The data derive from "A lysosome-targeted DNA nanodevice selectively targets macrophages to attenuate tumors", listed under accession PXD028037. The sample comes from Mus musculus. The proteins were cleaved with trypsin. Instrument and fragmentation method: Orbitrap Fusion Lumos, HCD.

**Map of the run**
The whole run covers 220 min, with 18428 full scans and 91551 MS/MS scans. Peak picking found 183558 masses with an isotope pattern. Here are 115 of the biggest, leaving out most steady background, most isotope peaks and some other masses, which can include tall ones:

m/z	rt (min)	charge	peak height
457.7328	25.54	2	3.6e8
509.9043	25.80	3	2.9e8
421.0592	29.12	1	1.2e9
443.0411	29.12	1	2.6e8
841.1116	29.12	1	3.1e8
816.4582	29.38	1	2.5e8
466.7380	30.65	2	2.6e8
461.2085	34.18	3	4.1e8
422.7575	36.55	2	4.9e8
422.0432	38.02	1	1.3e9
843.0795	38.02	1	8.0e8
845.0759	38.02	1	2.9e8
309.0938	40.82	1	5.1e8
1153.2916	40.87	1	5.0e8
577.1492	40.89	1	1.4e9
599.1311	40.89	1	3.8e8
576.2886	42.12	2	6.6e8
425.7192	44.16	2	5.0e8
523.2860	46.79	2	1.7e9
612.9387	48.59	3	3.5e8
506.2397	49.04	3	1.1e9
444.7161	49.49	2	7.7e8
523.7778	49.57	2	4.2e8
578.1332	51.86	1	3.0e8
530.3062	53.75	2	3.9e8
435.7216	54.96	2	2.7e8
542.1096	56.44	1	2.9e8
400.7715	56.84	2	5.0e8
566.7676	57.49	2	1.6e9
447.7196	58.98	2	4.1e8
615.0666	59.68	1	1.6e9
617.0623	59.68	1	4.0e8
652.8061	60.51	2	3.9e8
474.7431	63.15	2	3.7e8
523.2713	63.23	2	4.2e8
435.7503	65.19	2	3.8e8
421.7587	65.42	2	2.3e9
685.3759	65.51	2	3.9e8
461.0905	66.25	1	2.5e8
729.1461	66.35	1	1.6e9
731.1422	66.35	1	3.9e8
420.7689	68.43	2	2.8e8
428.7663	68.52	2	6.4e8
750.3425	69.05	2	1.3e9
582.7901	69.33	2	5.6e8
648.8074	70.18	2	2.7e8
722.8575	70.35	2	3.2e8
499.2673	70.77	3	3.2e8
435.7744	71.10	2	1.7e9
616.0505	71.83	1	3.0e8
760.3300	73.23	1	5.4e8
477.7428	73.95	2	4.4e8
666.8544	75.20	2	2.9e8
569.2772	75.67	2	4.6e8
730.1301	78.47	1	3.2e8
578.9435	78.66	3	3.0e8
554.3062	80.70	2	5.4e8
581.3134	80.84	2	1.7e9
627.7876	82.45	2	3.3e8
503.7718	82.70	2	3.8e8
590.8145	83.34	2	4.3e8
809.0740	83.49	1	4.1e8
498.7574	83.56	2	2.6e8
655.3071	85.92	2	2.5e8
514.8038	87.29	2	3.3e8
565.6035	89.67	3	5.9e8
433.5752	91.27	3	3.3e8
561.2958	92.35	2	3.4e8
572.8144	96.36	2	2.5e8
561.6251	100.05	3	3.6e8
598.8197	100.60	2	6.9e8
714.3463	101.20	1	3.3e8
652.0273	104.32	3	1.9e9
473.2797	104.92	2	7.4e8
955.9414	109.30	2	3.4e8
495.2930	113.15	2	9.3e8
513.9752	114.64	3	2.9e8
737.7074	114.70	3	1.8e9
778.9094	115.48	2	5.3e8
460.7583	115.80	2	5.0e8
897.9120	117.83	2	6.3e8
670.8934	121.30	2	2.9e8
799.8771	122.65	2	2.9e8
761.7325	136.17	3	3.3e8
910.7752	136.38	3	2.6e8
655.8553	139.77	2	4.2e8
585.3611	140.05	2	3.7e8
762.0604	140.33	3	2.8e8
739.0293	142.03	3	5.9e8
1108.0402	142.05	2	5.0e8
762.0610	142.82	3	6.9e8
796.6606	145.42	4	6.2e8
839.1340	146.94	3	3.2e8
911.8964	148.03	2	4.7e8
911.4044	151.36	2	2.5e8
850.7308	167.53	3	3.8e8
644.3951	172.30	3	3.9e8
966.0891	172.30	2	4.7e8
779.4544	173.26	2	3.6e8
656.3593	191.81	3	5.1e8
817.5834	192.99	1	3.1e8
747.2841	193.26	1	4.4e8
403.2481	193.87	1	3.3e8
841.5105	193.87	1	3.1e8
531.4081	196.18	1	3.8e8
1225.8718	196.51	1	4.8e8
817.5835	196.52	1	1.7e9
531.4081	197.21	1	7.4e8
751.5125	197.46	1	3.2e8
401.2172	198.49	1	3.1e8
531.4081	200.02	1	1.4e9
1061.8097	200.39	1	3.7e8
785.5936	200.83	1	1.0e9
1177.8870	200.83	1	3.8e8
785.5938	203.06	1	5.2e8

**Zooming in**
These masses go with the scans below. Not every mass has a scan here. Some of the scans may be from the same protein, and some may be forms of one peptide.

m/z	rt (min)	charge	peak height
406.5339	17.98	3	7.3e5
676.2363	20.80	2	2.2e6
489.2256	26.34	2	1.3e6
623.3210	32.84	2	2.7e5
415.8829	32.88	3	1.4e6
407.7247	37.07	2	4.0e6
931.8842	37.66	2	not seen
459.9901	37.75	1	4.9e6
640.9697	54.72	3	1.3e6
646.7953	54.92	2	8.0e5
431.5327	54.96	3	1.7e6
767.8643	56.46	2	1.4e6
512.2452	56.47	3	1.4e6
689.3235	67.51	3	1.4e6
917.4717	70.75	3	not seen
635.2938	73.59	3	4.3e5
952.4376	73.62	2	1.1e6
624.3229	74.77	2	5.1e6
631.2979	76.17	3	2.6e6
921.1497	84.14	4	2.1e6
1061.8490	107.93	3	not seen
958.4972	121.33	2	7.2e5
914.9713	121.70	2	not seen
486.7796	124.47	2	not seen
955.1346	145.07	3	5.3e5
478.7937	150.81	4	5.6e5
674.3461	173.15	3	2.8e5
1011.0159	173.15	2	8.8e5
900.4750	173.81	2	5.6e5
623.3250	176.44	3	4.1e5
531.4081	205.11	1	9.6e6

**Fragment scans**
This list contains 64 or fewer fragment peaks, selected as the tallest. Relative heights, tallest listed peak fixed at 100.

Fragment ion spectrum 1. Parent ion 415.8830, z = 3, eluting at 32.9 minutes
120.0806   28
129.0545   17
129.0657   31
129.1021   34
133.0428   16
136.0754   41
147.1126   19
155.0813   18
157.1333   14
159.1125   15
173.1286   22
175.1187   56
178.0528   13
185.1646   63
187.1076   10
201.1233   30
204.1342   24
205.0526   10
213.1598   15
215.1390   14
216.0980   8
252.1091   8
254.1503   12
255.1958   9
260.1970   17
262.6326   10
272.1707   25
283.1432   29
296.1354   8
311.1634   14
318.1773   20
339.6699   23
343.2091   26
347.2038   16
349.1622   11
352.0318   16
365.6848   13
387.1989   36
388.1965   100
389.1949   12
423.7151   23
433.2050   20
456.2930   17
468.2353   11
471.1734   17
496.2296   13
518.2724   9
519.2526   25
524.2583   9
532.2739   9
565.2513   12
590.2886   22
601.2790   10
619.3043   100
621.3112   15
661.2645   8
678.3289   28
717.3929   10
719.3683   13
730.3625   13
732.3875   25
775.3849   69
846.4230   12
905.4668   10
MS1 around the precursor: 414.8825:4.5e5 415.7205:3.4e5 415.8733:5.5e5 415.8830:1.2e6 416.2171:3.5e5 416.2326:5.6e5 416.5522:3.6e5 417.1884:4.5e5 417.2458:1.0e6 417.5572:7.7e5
Interpreted peaks:
129.0657 b2
175.1187 y1
216.0980 GAS internal
262.6326 y4^2+
339.6699 y6^2+
387.1989 y3
388.1965 y7^2+
389.1949 PGPH internal
423.7151 y8^2+
524.2583 y4
621.3112 y5
678.3289 y6
775.3849 y7
846.4230 y8
Putative peptide: AGASLAPGPHPDR
Match confidence: high
Looks chimeric with: VLSVDGNK, charge 2, m/z 416.23; its peaks: y1 147.1126, b2 213.1598, y3 318.1773, y4 433.2050, y5 532.2739, y6 619.3043, y7 732.3875

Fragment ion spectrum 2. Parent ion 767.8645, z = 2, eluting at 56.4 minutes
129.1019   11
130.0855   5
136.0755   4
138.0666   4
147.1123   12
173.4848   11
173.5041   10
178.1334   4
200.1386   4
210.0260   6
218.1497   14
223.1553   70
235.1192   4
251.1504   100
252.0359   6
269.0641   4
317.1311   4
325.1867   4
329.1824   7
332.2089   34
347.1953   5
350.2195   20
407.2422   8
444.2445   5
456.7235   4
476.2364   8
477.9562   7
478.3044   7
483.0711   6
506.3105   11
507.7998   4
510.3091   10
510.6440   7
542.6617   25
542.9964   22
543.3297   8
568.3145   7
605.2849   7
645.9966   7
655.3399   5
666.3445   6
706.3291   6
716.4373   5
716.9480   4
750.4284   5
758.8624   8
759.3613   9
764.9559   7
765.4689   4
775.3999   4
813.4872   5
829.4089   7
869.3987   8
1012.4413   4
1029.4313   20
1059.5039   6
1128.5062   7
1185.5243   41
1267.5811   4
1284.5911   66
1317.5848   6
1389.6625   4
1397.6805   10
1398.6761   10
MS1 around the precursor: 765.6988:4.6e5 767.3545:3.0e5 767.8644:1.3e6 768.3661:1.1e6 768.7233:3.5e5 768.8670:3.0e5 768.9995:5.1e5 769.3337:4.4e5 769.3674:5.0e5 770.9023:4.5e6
Interpreted peaks:
129.1019 y1-H2O
130.0855 y1-NH3
136.0755 imm(Y)
147.1123 y1
218.1497 y2
223.1553 a2
251.1504 b2
317.1311 GVC[+57.0215] internal
329.1824 y3-H2O
332.2089 b3-H2O
347.1953 y3
350.2195 b3
407.2422 b4
456.7235 b8-H2O^2+
476.2364 y4
506.3105 b5
605.2849 y5
666.3445 b6
706.3291 y6
758.8624 parent-H2O^2+
759.3613 parent-NH3^2+
829.4089 b7
869.3987 y7
1029.4313 y8
1059.5039 b9
1128.5062 y9
1185.5243 y10
1267.5811 y11-NH3
1284.5911 y11
1317.5848 b11
1397.6805 y12
1398.6761 y12 13C
Putative peptide: HLVGVC[+57.0215]YTEEEAK
Match confidence: high

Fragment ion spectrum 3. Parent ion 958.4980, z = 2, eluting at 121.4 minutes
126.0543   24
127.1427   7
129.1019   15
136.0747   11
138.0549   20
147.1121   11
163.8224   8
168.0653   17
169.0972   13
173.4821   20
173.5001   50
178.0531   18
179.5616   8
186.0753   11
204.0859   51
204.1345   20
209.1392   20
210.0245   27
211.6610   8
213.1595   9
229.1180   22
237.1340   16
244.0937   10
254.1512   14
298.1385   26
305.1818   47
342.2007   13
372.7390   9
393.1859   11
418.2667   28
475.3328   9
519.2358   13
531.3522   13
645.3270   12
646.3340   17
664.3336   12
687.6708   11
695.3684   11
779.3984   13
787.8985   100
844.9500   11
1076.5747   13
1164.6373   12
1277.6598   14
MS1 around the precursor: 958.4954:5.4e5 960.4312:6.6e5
Interpreted peaks:
129.1019 y1-H2O
147.1121 y1
204.1345 y2
229.1180 b2
298.1385 PAE internal
305.1818 y3
342.2007 b3
418.2667 y4
531.3522 y5
787.8985 y15^2+
1076.5747 y10
1277.6598 y12
Putative peptide: IDLPAENSN[+0.9840]SETIIITGK
Match confidence: medium
Other candidates: IDLPAEN[+0.9840]SNSETIIITGK - very low

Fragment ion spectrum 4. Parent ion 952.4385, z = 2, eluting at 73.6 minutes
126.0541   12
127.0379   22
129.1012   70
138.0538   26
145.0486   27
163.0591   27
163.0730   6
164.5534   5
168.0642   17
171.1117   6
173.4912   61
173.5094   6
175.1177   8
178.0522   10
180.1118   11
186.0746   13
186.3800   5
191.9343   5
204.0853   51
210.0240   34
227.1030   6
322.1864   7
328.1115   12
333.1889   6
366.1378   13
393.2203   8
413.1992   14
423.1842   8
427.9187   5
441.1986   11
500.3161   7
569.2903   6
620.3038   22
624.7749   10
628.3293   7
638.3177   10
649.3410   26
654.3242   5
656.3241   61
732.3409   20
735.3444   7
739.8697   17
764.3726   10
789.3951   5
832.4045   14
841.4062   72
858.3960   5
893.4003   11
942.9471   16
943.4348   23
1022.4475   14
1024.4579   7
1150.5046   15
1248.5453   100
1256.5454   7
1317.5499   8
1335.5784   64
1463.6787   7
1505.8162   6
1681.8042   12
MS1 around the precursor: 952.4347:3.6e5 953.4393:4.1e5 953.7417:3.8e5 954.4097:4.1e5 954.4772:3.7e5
Interpreted peaks:
175.1177 y1
322.1864 y2
328.1115 b3
393.2203 y3
413.1992 a4
423.1842 b4-H2O
441.1986 b4
569.2903 b5
624.7749 y10^2+
628.3293 a6
638.3177 b6-H2O
649.3410 y5
656.3241 b6
732.3409 y12^2+
764.3726 y6
832.4045 y14^2+
893.4003 y7
943.4348 parent-H2O^2+
1022.4475 y8
1248.5453 y10
1317.5499 y11-H2O
1335.5784 y11
1463.6787 y12
Putative peptide: [-17.0265]-QESLKSPEEEDQQAFR
Match confidence: high

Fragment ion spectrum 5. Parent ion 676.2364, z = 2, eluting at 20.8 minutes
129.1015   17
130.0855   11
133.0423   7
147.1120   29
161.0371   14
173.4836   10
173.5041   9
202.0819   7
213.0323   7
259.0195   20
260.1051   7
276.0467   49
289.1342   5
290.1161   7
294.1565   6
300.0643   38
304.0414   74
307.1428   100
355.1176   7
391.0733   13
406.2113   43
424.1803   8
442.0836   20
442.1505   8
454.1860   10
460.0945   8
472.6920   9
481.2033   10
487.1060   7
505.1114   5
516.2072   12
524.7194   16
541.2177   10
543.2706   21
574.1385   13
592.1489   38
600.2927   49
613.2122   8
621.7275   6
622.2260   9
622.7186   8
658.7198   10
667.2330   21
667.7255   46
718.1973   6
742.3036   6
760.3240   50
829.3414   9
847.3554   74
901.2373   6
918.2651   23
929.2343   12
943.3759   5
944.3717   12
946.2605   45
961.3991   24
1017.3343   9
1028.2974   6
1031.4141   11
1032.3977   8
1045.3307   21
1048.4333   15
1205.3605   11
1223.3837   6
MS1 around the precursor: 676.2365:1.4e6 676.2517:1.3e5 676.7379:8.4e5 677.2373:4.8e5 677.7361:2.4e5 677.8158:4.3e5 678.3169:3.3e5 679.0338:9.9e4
Interpreted peaks: no assignments
Putative peptide: no peptide assigned

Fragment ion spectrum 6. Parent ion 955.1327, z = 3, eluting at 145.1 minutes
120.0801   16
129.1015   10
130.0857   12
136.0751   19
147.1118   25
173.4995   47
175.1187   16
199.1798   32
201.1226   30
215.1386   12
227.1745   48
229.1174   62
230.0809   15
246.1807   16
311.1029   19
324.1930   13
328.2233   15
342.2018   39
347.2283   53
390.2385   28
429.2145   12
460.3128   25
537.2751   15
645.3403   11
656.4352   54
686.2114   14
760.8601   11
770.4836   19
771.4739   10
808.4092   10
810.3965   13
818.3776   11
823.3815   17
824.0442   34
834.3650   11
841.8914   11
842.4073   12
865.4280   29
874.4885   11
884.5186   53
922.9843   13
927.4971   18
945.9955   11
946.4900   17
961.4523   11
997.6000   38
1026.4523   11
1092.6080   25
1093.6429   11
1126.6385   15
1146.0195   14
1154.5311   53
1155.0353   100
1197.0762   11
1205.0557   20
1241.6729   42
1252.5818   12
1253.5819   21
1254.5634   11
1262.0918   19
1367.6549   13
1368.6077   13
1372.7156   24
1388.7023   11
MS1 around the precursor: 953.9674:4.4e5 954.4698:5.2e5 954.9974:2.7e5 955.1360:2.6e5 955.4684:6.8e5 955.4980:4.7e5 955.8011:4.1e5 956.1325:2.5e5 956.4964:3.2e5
Interpreted peaks:
136.0751 imm(Y)
175.1187 y1
201.1226 a2
229.1174 b2
324.1930 b3-H2O
328.2233 IIT internal
342.2018 b3
645.3403 y5
808.4092 y6
865.4280 y7
1146.0195 y22-NH3^2+
1154.5311 y22^2+
1155.0353 y22^2+ 13C
1205.0557 y23^2+
1252.5818 y11
1367.6549 y26^2+
Putative peptide: EVIITPNSAWGGEGSLGC[+57.0215]GIGYGYLHR
Match confidence: fairly high
Looks chimeric with: ILYM[+15.9949]MDEINNPVLTVK, charge 2, m/z 954.99; its peaks: y1 147.1118, b2 227.1745, y2 246.1807, y3 347.2283, b3 390.2385, y4 460.3128, b4 537.2751, y6 656.4352, y8 884.5186, y9 997.6000, y10 1126.6385, y11 1241.6729, y12 1372.7156

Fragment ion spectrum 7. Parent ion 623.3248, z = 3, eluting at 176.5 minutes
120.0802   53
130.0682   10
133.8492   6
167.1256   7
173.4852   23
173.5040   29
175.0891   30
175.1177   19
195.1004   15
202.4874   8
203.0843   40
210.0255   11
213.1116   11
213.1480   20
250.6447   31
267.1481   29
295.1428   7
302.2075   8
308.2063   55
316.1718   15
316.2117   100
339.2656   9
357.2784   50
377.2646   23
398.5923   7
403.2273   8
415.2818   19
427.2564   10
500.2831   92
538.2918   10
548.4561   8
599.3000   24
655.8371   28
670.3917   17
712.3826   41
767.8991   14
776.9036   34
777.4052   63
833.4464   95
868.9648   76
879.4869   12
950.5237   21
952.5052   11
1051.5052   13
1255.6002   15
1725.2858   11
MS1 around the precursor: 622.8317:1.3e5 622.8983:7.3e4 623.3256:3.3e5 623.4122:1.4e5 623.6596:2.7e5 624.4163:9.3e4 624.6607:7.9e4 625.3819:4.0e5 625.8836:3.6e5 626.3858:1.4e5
Interpreted peaks:
120.0802 imm(F)
175.0891 a2
175.1177 y1
203.0843 b2
250.6447 y4^2+
316.1718 b3
403.2273 y3
427.2564 ALEL internal
500.2831 y4
599.3000 y10^2+
655.8371 y11^2+
670.3917 y6
712.3826 y12^2+
767.8991 y13-H2O^2+
776.9036 y13^2+
833.4464 y14^2+
868.9648 y15^2+
1051.5052 b9
1255.6002 b11
Putative peptide: MALELLTQEFGIPVER and a sodium ion in place of a proton (+21.982 Da), position not fixed by the fragments
Match confidence: fairly high

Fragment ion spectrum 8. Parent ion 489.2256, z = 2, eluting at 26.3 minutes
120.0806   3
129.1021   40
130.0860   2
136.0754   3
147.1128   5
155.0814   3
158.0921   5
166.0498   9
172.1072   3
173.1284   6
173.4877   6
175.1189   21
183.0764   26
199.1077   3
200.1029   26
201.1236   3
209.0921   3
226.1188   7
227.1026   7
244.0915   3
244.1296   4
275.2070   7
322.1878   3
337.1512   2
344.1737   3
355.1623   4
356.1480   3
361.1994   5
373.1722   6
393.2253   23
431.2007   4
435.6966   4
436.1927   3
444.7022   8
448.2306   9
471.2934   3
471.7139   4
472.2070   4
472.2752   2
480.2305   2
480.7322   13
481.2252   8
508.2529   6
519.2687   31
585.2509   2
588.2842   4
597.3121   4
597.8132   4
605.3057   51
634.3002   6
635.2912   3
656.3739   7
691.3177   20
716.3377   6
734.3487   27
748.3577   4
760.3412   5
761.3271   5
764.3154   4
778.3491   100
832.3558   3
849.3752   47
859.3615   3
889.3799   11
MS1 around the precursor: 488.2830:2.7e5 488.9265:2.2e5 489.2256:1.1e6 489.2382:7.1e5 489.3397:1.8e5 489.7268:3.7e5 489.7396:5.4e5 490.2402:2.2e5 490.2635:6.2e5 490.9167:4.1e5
Interpreted peaks:
158.0921 y1-NH3
172.1072 a2
175.1189 y1
183.0764 b2-NH3
200.1029 b2
244.0915 GDA internal
344.1737 y2-NH3
361.1994 y2
431.2007 y3-NH3
444.7022 y8-H2O^2+
448.2306 y3
519.2687 y4
634.3002 y5
691.3177 y6
760.3412 y7-H2O
761.3271 y7-NH3
778.3491 y7
889.3799 y8-NH3
Putative peptide: AQSGDASWR
Match confidence: high
Looks chimeric with: KDEPDAFR, charge 2, m/z 489.24; its peaks: b2 244.1296, y2 322.1878, b3 373.1722, y3 393.2253, y4 508.2529, b5 585.2509, y5 605.3057, y6 734.3487, y7 849.3752

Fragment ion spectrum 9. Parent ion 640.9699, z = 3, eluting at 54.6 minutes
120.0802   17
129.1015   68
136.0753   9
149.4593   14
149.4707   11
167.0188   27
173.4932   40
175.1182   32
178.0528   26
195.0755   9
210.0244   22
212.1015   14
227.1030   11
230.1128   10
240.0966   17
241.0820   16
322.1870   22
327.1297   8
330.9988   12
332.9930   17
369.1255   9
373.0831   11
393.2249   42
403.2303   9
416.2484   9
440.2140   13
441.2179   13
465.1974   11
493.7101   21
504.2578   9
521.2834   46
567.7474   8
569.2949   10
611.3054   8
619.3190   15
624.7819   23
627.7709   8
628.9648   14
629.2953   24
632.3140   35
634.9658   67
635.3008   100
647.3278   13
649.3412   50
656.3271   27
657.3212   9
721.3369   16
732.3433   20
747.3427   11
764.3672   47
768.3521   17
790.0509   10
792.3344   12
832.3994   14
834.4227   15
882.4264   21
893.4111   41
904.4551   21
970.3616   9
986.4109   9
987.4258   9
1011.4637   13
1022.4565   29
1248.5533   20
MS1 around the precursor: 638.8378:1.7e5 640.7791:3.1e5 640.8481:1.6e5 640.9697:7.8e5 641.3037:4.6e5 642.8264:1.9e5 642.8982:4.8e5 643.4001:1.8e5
Compared with scan 4, the neutral mass is about 17.03 Da heavier. Shared peaks include that scan's y5, y6, y7, y8, y10, y10^2+, y12^2+ and y14^2+.
Interpreted peaks:
120.0802 imm(F)
175.1182 y1
227.1030 PE internal
230.1128 a2
240.0966 b2-H2O
241.0820 b2-NH3
322.1870 y2
327.1297 b3-H2O
393.2249 y3
416.2484 SLKS internal
440.2140 b4-H2O
441.2179 b8-H2O^2+
504.2578 y4-NH3
521.2834 y4
569.2949 b5-NH3
624.7819 y10^2+
627.7709 b11-H2O^2+
632.3140 y5-NH3
634.9658 parent-H2O^3+
635.3008 parent-NH3^3+
649.3412 y5
656.3271 b6-NH3
732.3433 y12^2+
747.3427 y6-NH3
764.3672 y6
832.3994 y14^2+
882.4264 b8-NH3
893.4111 y7
1011.4637 b9-NH3
1022.4565 y8
1248.5533 y10
Putative peptide: QESLKSPEEEDQQAFR
Match confidence: high

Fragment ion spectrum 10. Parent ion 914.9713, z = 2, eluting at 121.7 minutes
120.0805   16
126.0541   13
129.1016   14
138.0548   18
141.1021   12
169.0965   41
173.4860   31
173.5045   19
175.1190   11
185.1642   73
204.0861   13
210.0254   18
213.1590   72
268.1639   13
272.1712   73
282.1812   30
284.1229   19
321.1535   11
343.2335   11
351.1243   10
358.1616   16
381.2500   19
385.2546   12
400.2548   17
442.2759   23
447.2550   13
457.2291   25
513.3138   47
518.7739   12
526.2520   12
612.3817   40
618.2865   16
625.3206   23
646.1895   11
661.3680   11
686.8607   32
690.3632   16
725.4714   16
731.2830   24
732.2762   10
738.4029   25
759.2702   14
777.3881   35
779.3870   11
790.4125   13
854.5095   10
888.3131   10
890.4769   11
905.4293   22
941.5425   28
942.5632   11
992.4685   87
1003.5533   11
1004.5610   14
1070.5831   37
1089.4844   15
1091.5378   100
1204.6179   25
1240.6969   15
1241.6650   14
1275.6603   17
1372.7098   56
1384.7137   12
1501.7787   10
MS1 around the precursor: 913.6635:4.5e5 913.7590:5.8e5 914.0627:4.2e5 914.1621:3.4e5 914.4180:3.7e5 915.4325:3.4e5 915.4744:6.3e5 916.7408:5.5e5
Interpreted peaks:
120.0805 imm(F)
129.1016 y1-H2O
141.1021 PA-CO internal
169.0965 PA internal
185.1642 a2
213.1590 b2
282.1812 PAI internal
284.1229 DPA internal
343.2335 y3
358.1616 LED internal
381.2500 PAIV internal
400.2548 y4
457.2291 b4
625.3206 b6
661.3680 y6
686.8607 y13^2+
738.4029 b7
790.4125 y7
905.4293 y8
992.4685 y9
1091.5378 y10
1204.6179 y11
1275.6603 y12
1372.7098 y13
Putative peptide: VLEDPAIVSDENFGPVK
Match confidence: high

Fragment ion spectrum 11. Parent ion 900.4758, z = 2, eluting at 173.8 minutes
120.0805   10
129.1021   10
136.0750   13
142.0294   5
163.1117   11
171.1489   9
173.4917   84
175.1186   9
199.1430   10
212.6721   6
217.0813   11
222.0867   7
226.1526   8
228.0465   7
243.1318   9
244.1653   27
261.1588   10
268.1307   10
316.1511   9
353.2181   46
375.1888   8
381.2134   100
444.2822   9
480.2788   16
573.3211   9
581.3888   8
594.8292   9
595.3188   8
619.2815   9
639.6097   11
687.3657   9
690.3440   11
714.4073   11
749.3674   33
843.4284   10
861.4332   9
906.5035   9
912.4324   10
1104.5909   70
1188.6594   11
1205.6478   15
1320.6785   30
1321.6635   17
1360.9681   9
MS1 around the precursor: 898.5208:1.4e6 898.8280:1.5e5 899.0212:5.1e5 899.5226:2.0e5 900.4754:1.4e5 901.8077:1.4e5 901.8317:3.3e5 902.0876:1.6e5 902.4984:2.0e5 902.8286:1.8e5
Interpreted peaks:
129.1021 y1-H2O
136.0750 imm(Y)
217.0813 DT internal
244.1653 y2
268.1307 b3
316.1511 VDT internal
353.2181 a4
381.2134 b4
444.2822 y4
480.2788 b5
573.3211 y5
595.3188 b6
906.5035 y8
1104.5909 y10
1205.6478 y11
1320.6785 y12
Putative peptide: LD[-18.0106]GLVDTPTGYIESLPK
Match confidence: fairly high

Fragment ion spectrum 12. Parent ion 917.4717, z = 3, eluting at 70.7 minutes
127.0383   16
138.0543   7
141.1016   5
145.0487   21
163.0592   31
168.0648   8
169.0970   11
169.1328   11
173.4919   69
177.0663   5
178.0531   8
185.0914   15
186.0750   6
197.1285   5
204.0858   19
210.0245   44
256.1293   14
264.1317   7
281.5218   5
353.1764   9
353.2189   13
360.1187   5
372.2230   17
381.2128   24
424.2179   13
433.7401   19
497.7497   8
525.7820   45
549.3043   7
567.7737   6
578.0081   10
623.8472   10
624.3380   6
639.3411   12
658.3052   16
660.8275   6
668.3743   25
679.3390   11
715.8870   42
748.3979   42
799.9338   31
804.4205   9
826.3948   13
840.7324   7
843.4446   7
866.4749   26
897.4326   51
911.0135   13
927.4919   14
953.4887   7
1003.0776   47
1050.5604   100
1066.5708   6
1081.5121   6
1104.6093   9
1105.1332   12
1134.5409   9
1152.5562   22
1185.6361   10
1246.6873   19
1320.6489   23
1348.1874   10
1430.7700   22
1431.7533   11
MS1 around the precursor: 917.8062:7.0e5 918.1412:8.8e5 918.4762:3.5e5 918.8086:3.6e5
Interpreted peaks:
141.1016 PA-CO internal
169.0970 PA internal
169.1328 PV-CO internal
185.0914 SP internal
197.1285 PV internal
256.1293 b5-H2O^2+
372.2230 y3
381.2128 PSPV internal
424.2179 PASPA internal
433.7401 y8^2+
497.7497 b10^2+
525.7820 y10^2+
549.3043 PAPSPV internal
567.7737 b12-H2O^2+
623.8472 y12^2+
658.3052 b6
660.8275 b14^2+
668.3743 y6
715.8870 y14^2+
799.9338 y16^2+
826.3948 b8
843.4446 y17^2+
866.4749 y8
897.4326 b9
927.4919 y19^2+
1050.5604 y10
1134.5409 b12-H2O
1152.5562 b12
1246.6873 y12
1320.6489 b14
1430.7700 y14
Putative peptide: AAEEKEPAAPASPAPSPVPSPTPAQPQK
Match confidence: fairly high

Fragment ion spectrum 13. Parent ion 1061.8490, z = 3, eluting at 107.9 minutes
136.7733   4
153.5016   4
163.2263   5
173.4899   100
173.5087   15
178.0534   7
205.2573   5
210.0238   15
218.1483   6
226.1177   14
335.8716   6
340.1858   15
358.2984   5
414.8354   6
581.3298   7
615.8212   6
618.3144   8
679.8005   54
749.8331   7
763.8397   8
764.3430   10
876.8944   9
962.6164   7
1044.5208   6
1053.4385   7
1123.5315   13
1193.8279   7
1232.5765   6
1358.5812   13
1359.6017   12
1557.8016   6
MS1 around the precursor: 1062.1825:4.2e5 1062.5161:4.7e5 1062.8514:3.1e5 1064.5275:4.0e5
Interpreted peaks:
218.1483 y2
340.1858 PLE internal
581.3298 b5
618.3144 y6
679.8005 y12^2+
763.8397 y14^2+
764.3430 y14^2+ 13C
1358.5812 y12
Putative peptide: QLPLEPGNPTGQISPQPAPPQEEC[+57.0215]PSSEAK
Match confidence: low

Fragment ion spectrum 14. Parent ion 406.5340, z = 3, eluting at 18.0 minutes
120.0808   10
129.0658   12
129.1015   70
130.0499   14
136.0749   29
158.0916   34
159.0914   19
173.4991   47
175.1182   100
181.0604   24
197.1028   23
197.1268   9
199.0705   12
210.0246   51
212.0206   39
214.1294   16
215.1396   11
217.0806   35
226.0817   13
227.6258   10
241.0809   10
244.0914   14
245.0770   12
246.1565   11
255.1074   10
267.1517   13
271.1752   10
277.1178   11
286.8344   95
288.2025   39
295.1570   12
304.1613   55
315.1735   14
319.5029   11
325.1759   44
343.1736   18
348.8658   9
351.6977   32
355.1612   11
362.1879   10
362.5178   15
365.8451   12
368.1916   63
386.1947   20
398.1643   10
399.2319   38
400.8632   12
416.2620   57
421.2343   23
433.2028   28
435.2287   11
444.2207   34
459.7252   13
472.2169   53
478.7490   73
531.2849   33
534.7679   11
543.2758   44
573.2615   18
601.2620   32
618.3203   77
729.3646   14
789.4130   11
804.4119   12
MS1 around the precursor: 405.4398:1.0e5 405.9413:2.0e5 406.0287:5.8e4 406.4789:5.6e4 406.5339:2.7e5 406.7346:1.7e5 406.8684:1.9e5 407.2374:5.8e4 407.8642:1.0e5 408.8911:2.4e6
Interpreted peaks:
158.0916 y1-NH3
175.1182 y1
217.0806 a2
245.0770 b2
286.8344 y6^3+
295.1570 y4^2+
304.1613 y2
325.1759 y7^3+
351.6977 y5^2+
368.1916 y8^3+
399.2319 LRE internal
400.8632 parent-NH3^3+
421.2343 y6-NH3^2+
433.2028 y3
478.7490 y7-NH3^2+
543.2758 y8-NH3^2+
Putative peptide: DEDRLREER
Match confidence: high

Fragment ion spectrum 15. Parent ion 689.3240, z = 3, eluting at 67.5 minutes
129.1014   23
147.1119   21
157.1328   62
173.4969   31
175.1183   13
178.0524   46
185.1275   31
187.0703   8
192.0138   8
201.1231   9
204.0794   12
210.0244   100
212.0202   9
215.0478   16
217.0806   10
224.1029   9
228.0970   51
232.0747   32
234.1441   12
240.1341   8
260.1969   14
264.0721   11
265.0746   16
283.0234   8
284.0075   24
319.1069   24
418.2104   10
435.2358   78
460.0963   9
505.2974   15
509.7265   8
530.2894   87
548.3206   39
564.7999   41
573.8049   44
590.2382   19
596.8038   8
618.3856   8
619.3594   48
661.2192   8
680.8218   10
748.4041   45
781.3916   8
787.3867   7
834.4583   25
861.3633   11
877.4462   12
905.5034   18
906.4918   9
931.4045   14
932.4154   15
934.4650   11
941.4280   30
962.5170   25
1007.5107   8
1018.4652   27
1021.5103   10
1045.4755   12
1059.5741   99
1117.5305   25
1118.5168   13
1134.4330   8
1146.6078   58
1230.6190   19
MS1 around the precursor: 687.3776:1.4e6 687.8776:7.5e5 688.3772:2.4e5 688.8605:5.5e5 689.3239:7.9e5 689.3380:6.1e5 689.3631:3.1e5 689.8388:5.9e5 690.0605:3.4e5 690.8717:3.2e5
Interpreted peaks:
157.1328 a2
175.1183 y1
185.1275 b2
418.2104 y3-NH3
435.2358 y3
548.3206 y4
619.3594 y5
748.4041 y6
787.3867 b7
877.4462 y7
932.4154 y16-H2O^2+
934.4650 y8
941.4280 y16^2+
1021.5103 y9
1045.4755 b9
Putative peptide: ALSEEKEEESGEEALPYR
Match confidence: high
Looks chimeric with: AC[+57.0215]SPGASEITGLSK, charge 2, m/z 689.34; its peaks: y1 147.1119, b2 232.0747, y2 234.1441, b3 319.1069, y5 505.2974, y6 618.3856, y8 834.4583, y9 905.5034, y10 962.5170, y11 1059.5741, y12 1146.6078

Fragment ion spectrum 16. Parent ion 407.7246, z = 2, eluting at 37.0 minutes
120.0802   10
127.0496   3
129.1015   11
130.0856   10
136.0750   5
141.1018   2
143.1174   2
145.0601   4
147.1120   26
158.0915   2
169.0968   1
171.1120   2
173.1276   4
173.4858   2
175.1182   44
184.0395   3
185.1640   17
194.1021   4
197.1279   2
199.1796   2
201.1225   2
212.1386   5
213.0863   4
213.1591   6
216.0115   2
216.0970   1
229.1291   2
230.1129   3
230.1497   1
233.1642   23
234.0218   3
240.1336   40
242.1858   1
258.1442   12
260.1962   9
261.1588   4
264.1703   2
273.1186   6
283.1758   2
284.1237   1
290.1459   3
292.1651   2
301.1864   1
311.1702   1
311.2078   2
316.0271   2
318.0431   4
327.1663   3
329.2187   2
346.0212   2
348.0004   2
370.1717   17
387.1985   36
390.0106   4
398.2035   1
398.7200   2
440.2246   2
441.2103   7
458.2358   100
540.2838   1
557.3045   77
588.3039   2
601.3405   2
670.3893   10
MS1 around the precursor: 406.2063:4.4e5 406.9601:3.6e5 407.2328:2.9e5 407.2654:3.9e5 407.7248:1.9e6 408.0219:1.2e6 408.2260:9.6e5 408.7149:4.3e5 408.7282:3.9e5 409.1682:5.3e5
Interpreted peaks:
127.0496 b2-H2O
141.1018 AP-CO internal
143.1174 VA-CO internal
145.0601 b2
158.0915 y1-NH3
169.0968 AP internal
171.1120 VA internal
173.1276 SL-CO internal
175.1182 y1
185.1640 LV-CO internal
201.1225 SL internal
213.0863 PD internal
213.1591 LV internal
230.1497 a3
240.1336 b3-H2O
258.1442 b3
273.1186 y2-NH3
284.1237 APD internal
290.1459 y2
370.1717 y3-NH3
387.1985 y3
398.7200 parent-H2O^2+
440.2246 y4-H2O
441.2103 y4-NH3
458.2358 y4
557.3045 y5
670.3893 y6
Putative peptide: GSLVAPDR
Match confidence: high

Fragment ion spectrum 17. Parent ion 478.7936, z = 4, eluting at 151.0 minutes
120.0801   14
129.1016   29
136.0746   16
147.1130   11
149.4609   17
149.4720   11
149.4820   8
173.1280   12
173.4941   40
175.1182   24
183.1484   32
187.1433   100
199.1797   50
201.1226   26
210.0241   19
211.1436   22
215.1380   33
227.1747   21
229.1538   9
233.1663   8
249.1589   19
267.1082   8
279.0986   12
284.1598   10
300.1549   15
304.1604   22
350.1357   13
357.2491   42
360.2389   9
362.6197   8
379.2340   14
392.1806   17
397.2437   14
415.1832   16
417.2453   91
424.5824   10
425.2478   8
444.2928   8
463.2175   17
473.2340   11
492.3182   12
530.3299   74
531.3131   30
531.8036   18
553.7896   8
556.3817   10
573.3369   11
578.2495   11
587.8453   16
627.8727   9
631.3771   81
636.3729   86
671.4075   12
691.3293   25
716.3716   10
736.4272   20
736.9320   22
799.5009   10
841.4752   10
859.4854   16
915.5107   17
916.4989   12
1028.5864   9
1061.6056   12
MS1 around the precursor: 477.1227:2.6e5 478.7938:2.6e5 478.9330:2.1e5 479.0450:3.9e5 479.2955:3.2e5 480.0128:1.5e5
Interpreted peaks:
120.0801 imm(F)
129.1016 y1-H2O
147.1130 y1
199.1797 a2
227.1747 b2
357.2491 y3
424.5824 y11^3+
556.3817 y5
587.8453 y10^2+
636.3729 y11^2+
671.4075 y6
736.4272 y13^2+
736.9320 y13^2+ 13C
799.5009 y7
1061.6056 y9
Putative peptide: LLTLSLPLFDKDAKPLK
Match confidence: high

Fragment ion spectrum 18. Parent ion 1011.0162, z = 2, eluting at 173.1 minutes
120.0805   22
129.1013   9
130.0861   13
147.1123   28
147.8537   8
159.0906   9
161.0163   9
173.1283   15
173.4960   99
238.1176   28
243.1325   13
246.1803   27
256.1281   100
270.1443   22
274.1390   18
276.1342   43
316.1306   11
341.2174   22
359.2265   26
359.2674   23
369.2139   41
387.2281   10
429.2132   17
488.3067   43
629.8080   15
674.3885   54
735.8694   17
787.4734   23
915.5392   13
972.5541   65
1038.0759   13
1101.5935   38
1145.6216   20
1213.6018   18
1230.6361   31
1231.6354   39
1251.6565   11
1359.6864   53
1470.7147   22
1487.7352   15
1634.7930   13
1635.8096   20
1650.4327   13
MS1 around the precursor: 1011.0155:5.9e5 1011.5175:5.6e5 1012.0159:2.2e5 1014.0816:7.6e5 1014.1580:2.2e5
Interpreted peaks:
120.0805 imm(F)
129.1013 y1-H2O
130.0861 y1-NH3
147.1123 y1
159.0906 imm(W)
243.1325 EL internal
246.1803 y2
256.1281 b3-H2O
274.1390 b3
276.1342 FQ internal
316.1306 WE internal
359.2265 a4
359.2674 y3
369.2139 b4-H2O
387.2281 b4
429.2132 IWE internal
488.3067 y4
674.3885 y5
735.8694 y12-NH3^2+
787.4734 y6
915.5392 y7
972.5541 y8
1101.5935 y9
1213.6018 y10-NH3
1230.6361 y10
1231.6354 y10 13C
1359.6864 y11
1470.7147 y12-NH3
1487.7352 y12
1634.7930 y13
1635.8096 y13 13C
Putative peptide: VSSIFQEEEGQIWELVK
Match confidence: high

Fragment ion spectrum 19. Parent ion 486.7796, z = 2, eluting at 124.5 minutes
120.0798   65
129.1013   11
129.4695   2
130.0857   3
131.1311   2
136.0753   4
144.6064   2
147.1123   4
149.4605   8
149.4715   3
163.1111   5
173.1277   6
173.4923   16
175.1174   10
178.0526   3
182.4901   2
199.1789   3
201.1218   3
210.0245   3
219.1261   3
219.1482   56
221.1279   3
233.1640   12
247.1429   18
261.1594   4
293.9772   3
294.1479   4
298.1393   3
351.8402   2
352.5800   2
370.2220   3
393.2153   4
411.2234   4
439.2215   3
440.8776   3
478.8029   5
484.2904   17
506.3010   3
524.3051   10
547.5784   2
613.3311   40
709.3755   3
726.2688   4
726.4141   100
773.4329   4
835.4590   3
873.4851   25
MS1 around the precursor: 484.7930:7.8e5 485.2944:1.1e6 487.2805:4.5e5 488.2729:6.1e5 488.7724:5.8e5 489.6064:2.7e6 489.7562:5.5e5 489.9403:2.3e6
Interpreted peaks: no assignments
Putative peptide: unknown

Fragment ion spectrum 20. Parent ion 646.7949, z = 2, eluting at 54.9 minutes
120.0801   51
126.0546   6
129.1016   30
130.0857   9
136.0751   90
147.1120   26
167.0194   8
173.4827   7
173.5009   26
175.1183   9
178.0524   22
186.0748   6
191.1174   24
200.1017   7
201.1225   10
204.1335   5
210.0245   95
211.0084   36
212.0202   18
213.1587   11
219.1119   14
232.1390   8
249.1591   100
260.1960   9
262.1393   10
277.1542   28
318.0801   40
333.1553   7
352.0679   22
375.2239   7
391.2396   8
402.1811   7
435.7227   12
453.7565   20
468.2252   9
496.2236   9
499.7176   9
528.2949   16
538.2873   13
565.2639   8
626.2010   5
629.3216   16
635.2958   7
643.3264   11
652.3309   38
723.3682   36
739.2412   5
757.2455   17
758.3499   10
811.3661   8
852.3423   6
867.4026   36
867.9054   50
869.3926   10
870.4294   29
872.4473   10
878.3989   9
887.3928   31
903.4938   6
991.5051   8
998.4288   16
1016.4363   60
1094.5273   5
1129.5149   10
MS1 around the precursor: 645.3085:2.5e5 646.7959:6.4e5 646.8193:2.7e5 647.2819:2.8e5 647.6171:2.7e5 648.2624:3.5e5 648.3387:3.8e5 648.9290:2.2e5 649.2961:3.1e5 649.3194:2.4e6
Interpreted peaks:
129.1016 y1-H2O
130.0857 y1-NH3
136.0751 imm(Y)
147.1120 y1
249.1591 a2
260.1960 y2
277.1542 b2
391.2396 y3
499.7176 y8-H2O^2+
528.2949 y4
565.2639 y9^2+
643.3264 y5
758.3499 y6
869.3926 y7-H2O
887.3928 y7
998.4288 y8-H2O
1016.4363 y8
1129.5149 y9
Putative peptide: YLEEDDHMIK
Match confidence: high

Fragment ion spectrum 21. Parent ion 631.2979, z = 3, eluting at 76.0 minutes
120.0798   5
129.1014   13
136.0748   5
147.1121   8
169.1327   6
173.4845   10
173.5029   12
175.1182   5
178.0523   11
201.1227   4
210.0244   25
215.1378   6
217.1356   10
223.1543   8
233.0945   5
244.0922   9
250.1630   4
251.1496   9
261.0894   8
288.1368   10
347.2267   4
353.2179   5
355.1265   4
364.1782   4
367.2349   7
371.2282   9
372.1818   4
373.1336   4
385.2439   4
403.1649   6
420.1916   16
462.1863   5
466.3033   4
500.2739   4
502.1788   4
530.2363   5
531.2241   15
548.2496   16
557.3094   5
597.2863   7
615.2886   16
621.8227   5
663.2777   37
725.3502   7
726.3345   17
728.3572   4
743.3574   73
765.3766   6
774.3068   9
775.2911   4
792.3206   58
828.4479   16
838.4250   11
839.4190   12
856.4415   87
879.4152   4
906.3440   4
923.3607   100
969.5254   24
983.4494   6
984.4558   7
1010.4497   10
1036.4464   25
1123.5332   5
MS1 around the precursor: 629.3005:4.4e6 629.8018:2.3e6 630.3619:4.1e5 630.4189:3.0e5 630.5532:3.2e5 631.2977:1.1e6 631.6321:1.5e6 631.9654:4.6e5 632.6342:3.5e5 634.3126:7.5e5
Interpreted peaks: no assignments
Putative peptide: unidentified

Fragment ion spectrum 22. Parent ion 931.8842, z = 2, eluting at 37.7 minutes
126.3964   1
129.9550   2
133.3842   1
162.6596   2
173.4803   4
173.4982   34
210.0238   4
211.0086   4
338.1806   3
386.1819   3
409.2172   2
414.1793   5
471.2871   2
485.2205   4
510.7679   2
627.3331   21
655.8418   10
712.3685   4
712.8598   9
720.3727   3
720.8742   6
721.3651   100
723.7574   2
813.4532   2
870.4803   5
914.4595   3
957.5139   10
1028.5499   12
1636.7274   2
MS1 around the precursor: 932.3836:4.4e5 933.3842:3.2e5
Interpreted peaks:
338.1806 y2
409.2172 y3
Putative peptide: QVC[+57.0215]SSC[+57.0215]HSMDYVAYR
Match confidence: low

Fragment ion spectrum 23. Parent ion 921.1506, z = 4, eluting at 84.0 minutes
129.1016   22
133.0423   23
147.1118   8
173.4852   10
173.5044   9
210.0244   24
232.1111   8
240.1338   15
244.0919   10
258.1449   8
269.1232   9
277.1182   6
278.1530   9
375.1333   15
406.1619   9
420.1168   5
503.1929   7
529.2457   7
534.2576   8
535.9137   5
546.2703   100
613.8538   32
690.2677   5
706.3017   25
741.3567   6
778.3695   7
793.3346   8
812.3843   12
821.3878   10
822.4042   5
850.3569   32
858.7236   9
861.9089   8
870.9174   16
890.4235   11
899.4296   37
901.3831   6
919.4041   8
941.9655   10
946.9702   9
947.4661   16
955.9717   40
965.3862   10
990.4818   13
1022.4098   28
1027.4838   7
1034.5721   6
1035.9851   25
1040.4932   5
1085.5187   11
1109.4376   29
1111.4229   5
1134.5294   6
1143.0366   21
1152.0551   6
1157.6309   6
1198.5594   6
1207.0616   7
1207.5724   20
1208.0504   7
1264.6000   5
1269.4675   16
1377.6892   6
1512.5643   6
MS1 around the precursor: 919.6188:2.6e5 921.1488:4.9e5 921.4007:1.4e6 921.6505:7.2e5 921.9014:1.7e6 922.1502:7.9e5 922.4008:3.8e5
Interpreted peaks:
129.1016 y1-H2O
133.0423 imm(C(cam))
147.1118 y1
240.1338 EK-H2O internal
244.0919 DQ internal
258.1449 EK internal
269.1232 PGN internal
277.1182 b2
278.1530 y2
375.1333 C[+57.0215]VD internal
406.1619 b3
420.1168 C[+57.0215]SGD internal
503.1929 y10-NH3^2+
529.2457 y5-NH3
534.2576 b4
546.2703 y5
690.2677 y13-H2O^2+
706.3017 y6
741.3567 b7-H2O
793.3346 y7
812.3843 b15-H2O^2+
821.3878 b15^2+
850.3569 y8
861.9089 b16-H2O^2+
870.9174 b16^2+
890.4235 b17-H2O^2+
899.4296 b17^2+
901.3831 b8-H2O
919.4041 b8
946.9702 b18-H2O^2+
947.4661 b18-NH3^2+
955.9717 b18^2+
965.3862 y9
1022.4098 y10
1027.4838 b19-NH3^2+
1035.9851 b19^2+
1085.5187 b20^2+
1109.4376 y11
1134.5294 b21-NH3^2+
1143.0366 b21^2+
1198.5594 b22-NH3^2+
1207.0616 b22^2+
1207.5724 b22^2+ 13C
1269.4675 y12
1512.5643 y14
Putative peptide: EFEKPGAC[+57.0215]PKPSPESVGIC[+57.0215]VDQC[+57.0215]SGDGSC[+57.0215]PGNMK
Match confidence: high

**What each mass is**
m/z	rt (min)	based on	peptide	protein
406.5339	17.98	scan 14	DEDRLREER	Epn1
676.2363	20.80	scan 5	unlabelled	-
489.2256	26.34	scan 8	AQSGDASWR	Nes
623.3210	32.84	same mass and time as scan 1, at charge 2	AGASLAPGPHPDR	Map7d1
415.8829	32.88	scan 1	AGASLAPGPHPDR	Map7d1
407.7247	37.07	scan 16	GSLVAPDR	Aars1
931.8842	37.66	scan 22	QVC[+57.0215]SSC[+57.0215]HSMDYVAYR (uncertain)	Cyc1, if the peptide is right
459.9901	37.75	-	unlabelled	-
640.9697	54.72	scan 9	QESLKSPEEEDQQAFR	Nes
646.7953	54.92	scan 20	YLEEDDHMIK	Nes
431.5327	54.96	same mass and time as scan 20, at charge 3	YLEEDDHMIK	Nes
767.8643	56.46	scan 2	HLVGVC[+57.0215]YTEEEAK	Cyc1
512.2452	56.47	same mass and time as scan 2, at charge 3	HLVGVC[+57.0215]YTEEEAK	Cyc1
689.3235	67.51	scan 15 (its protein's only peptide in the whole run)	ALSEEKEEESGEEALPYR	Samsn1 (rests on one peptide)
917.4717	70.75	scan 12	AAEEKEPAAPASPAPSPVPSPTPAQPQK	Map7d1
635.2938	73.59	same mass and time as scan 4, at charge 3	[-17.0265]-QESLKSPEEEDQQAFR	Nes
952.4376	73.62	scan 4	[-17.0265]-QESLKSPEEEDQQAFR	Nes
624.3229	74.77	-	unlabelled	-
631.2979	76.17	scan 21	unlabelled	-
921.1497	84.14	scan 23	EFEKPGAC[+57.0215]PKPSPESVGIC[+57.0215]VDQC[+57.0215]SGDGSC[+57.0215]PGNMK	Wfdc17
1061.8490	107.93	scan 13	QLPLEPGNPTGQISPQPAPPQEEC[+57.0215]PSSEAK (uncertain)	Map7d1, if the peptide is right
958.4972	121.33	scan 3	IDLPAENSN[+0.9840]SETIIITGK (site uncertain)	Hdlbp
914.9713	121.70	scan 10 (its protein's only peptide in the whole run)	VLEDPAIVSDENFGPVK	Nadk (rests on one peptide)
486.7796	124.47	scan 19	unlabelled	-
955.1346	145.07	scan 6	EVIITPNSAWGGEGSLGC[+57.0215]GIGYGYLHR	Gorasp2
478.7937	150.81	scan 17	LLTLSLPLFDKDAKPLK	Usp18
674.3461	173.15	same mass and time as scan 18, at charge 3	VSSIFQEEEGQIWELVK	Nes
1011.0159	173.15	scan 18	VSSIFQEEEGQIWELVK	Nes
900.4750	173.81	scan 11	LD[-18.0106]GLVDTPTGYIESLPK	Nap1l1
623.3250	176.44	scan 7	MALELLTQEFGIPVER and a sodium ion in place of a proton (+21.982 Da), position not fixed by the fragments	Aars1
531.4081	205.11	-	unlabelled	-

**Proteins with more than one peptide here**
- Scans 1 and 12: 2 peptides of MAP7 domain-containing protein 1 (Map7d1, A2AJI0). These scans cover residues 341-353 and 533-560 of its 846 residues. Scan 13 may belong here too.
- Scans 4, 8, 9, 18 and 20: 4 peptides of Nestin (Nes, Q6P5H2). These scans cover residues 45-53, 483-499, 726-741 and 897-906 of its 1864 residues.
- Scans 7 and 16: 2 peptides of Alanine--tRNA ligase, cytoplasmic (Aars1, Q8BGQ7). These scans cover residues 117-132 and 626-633 of its 968 residues.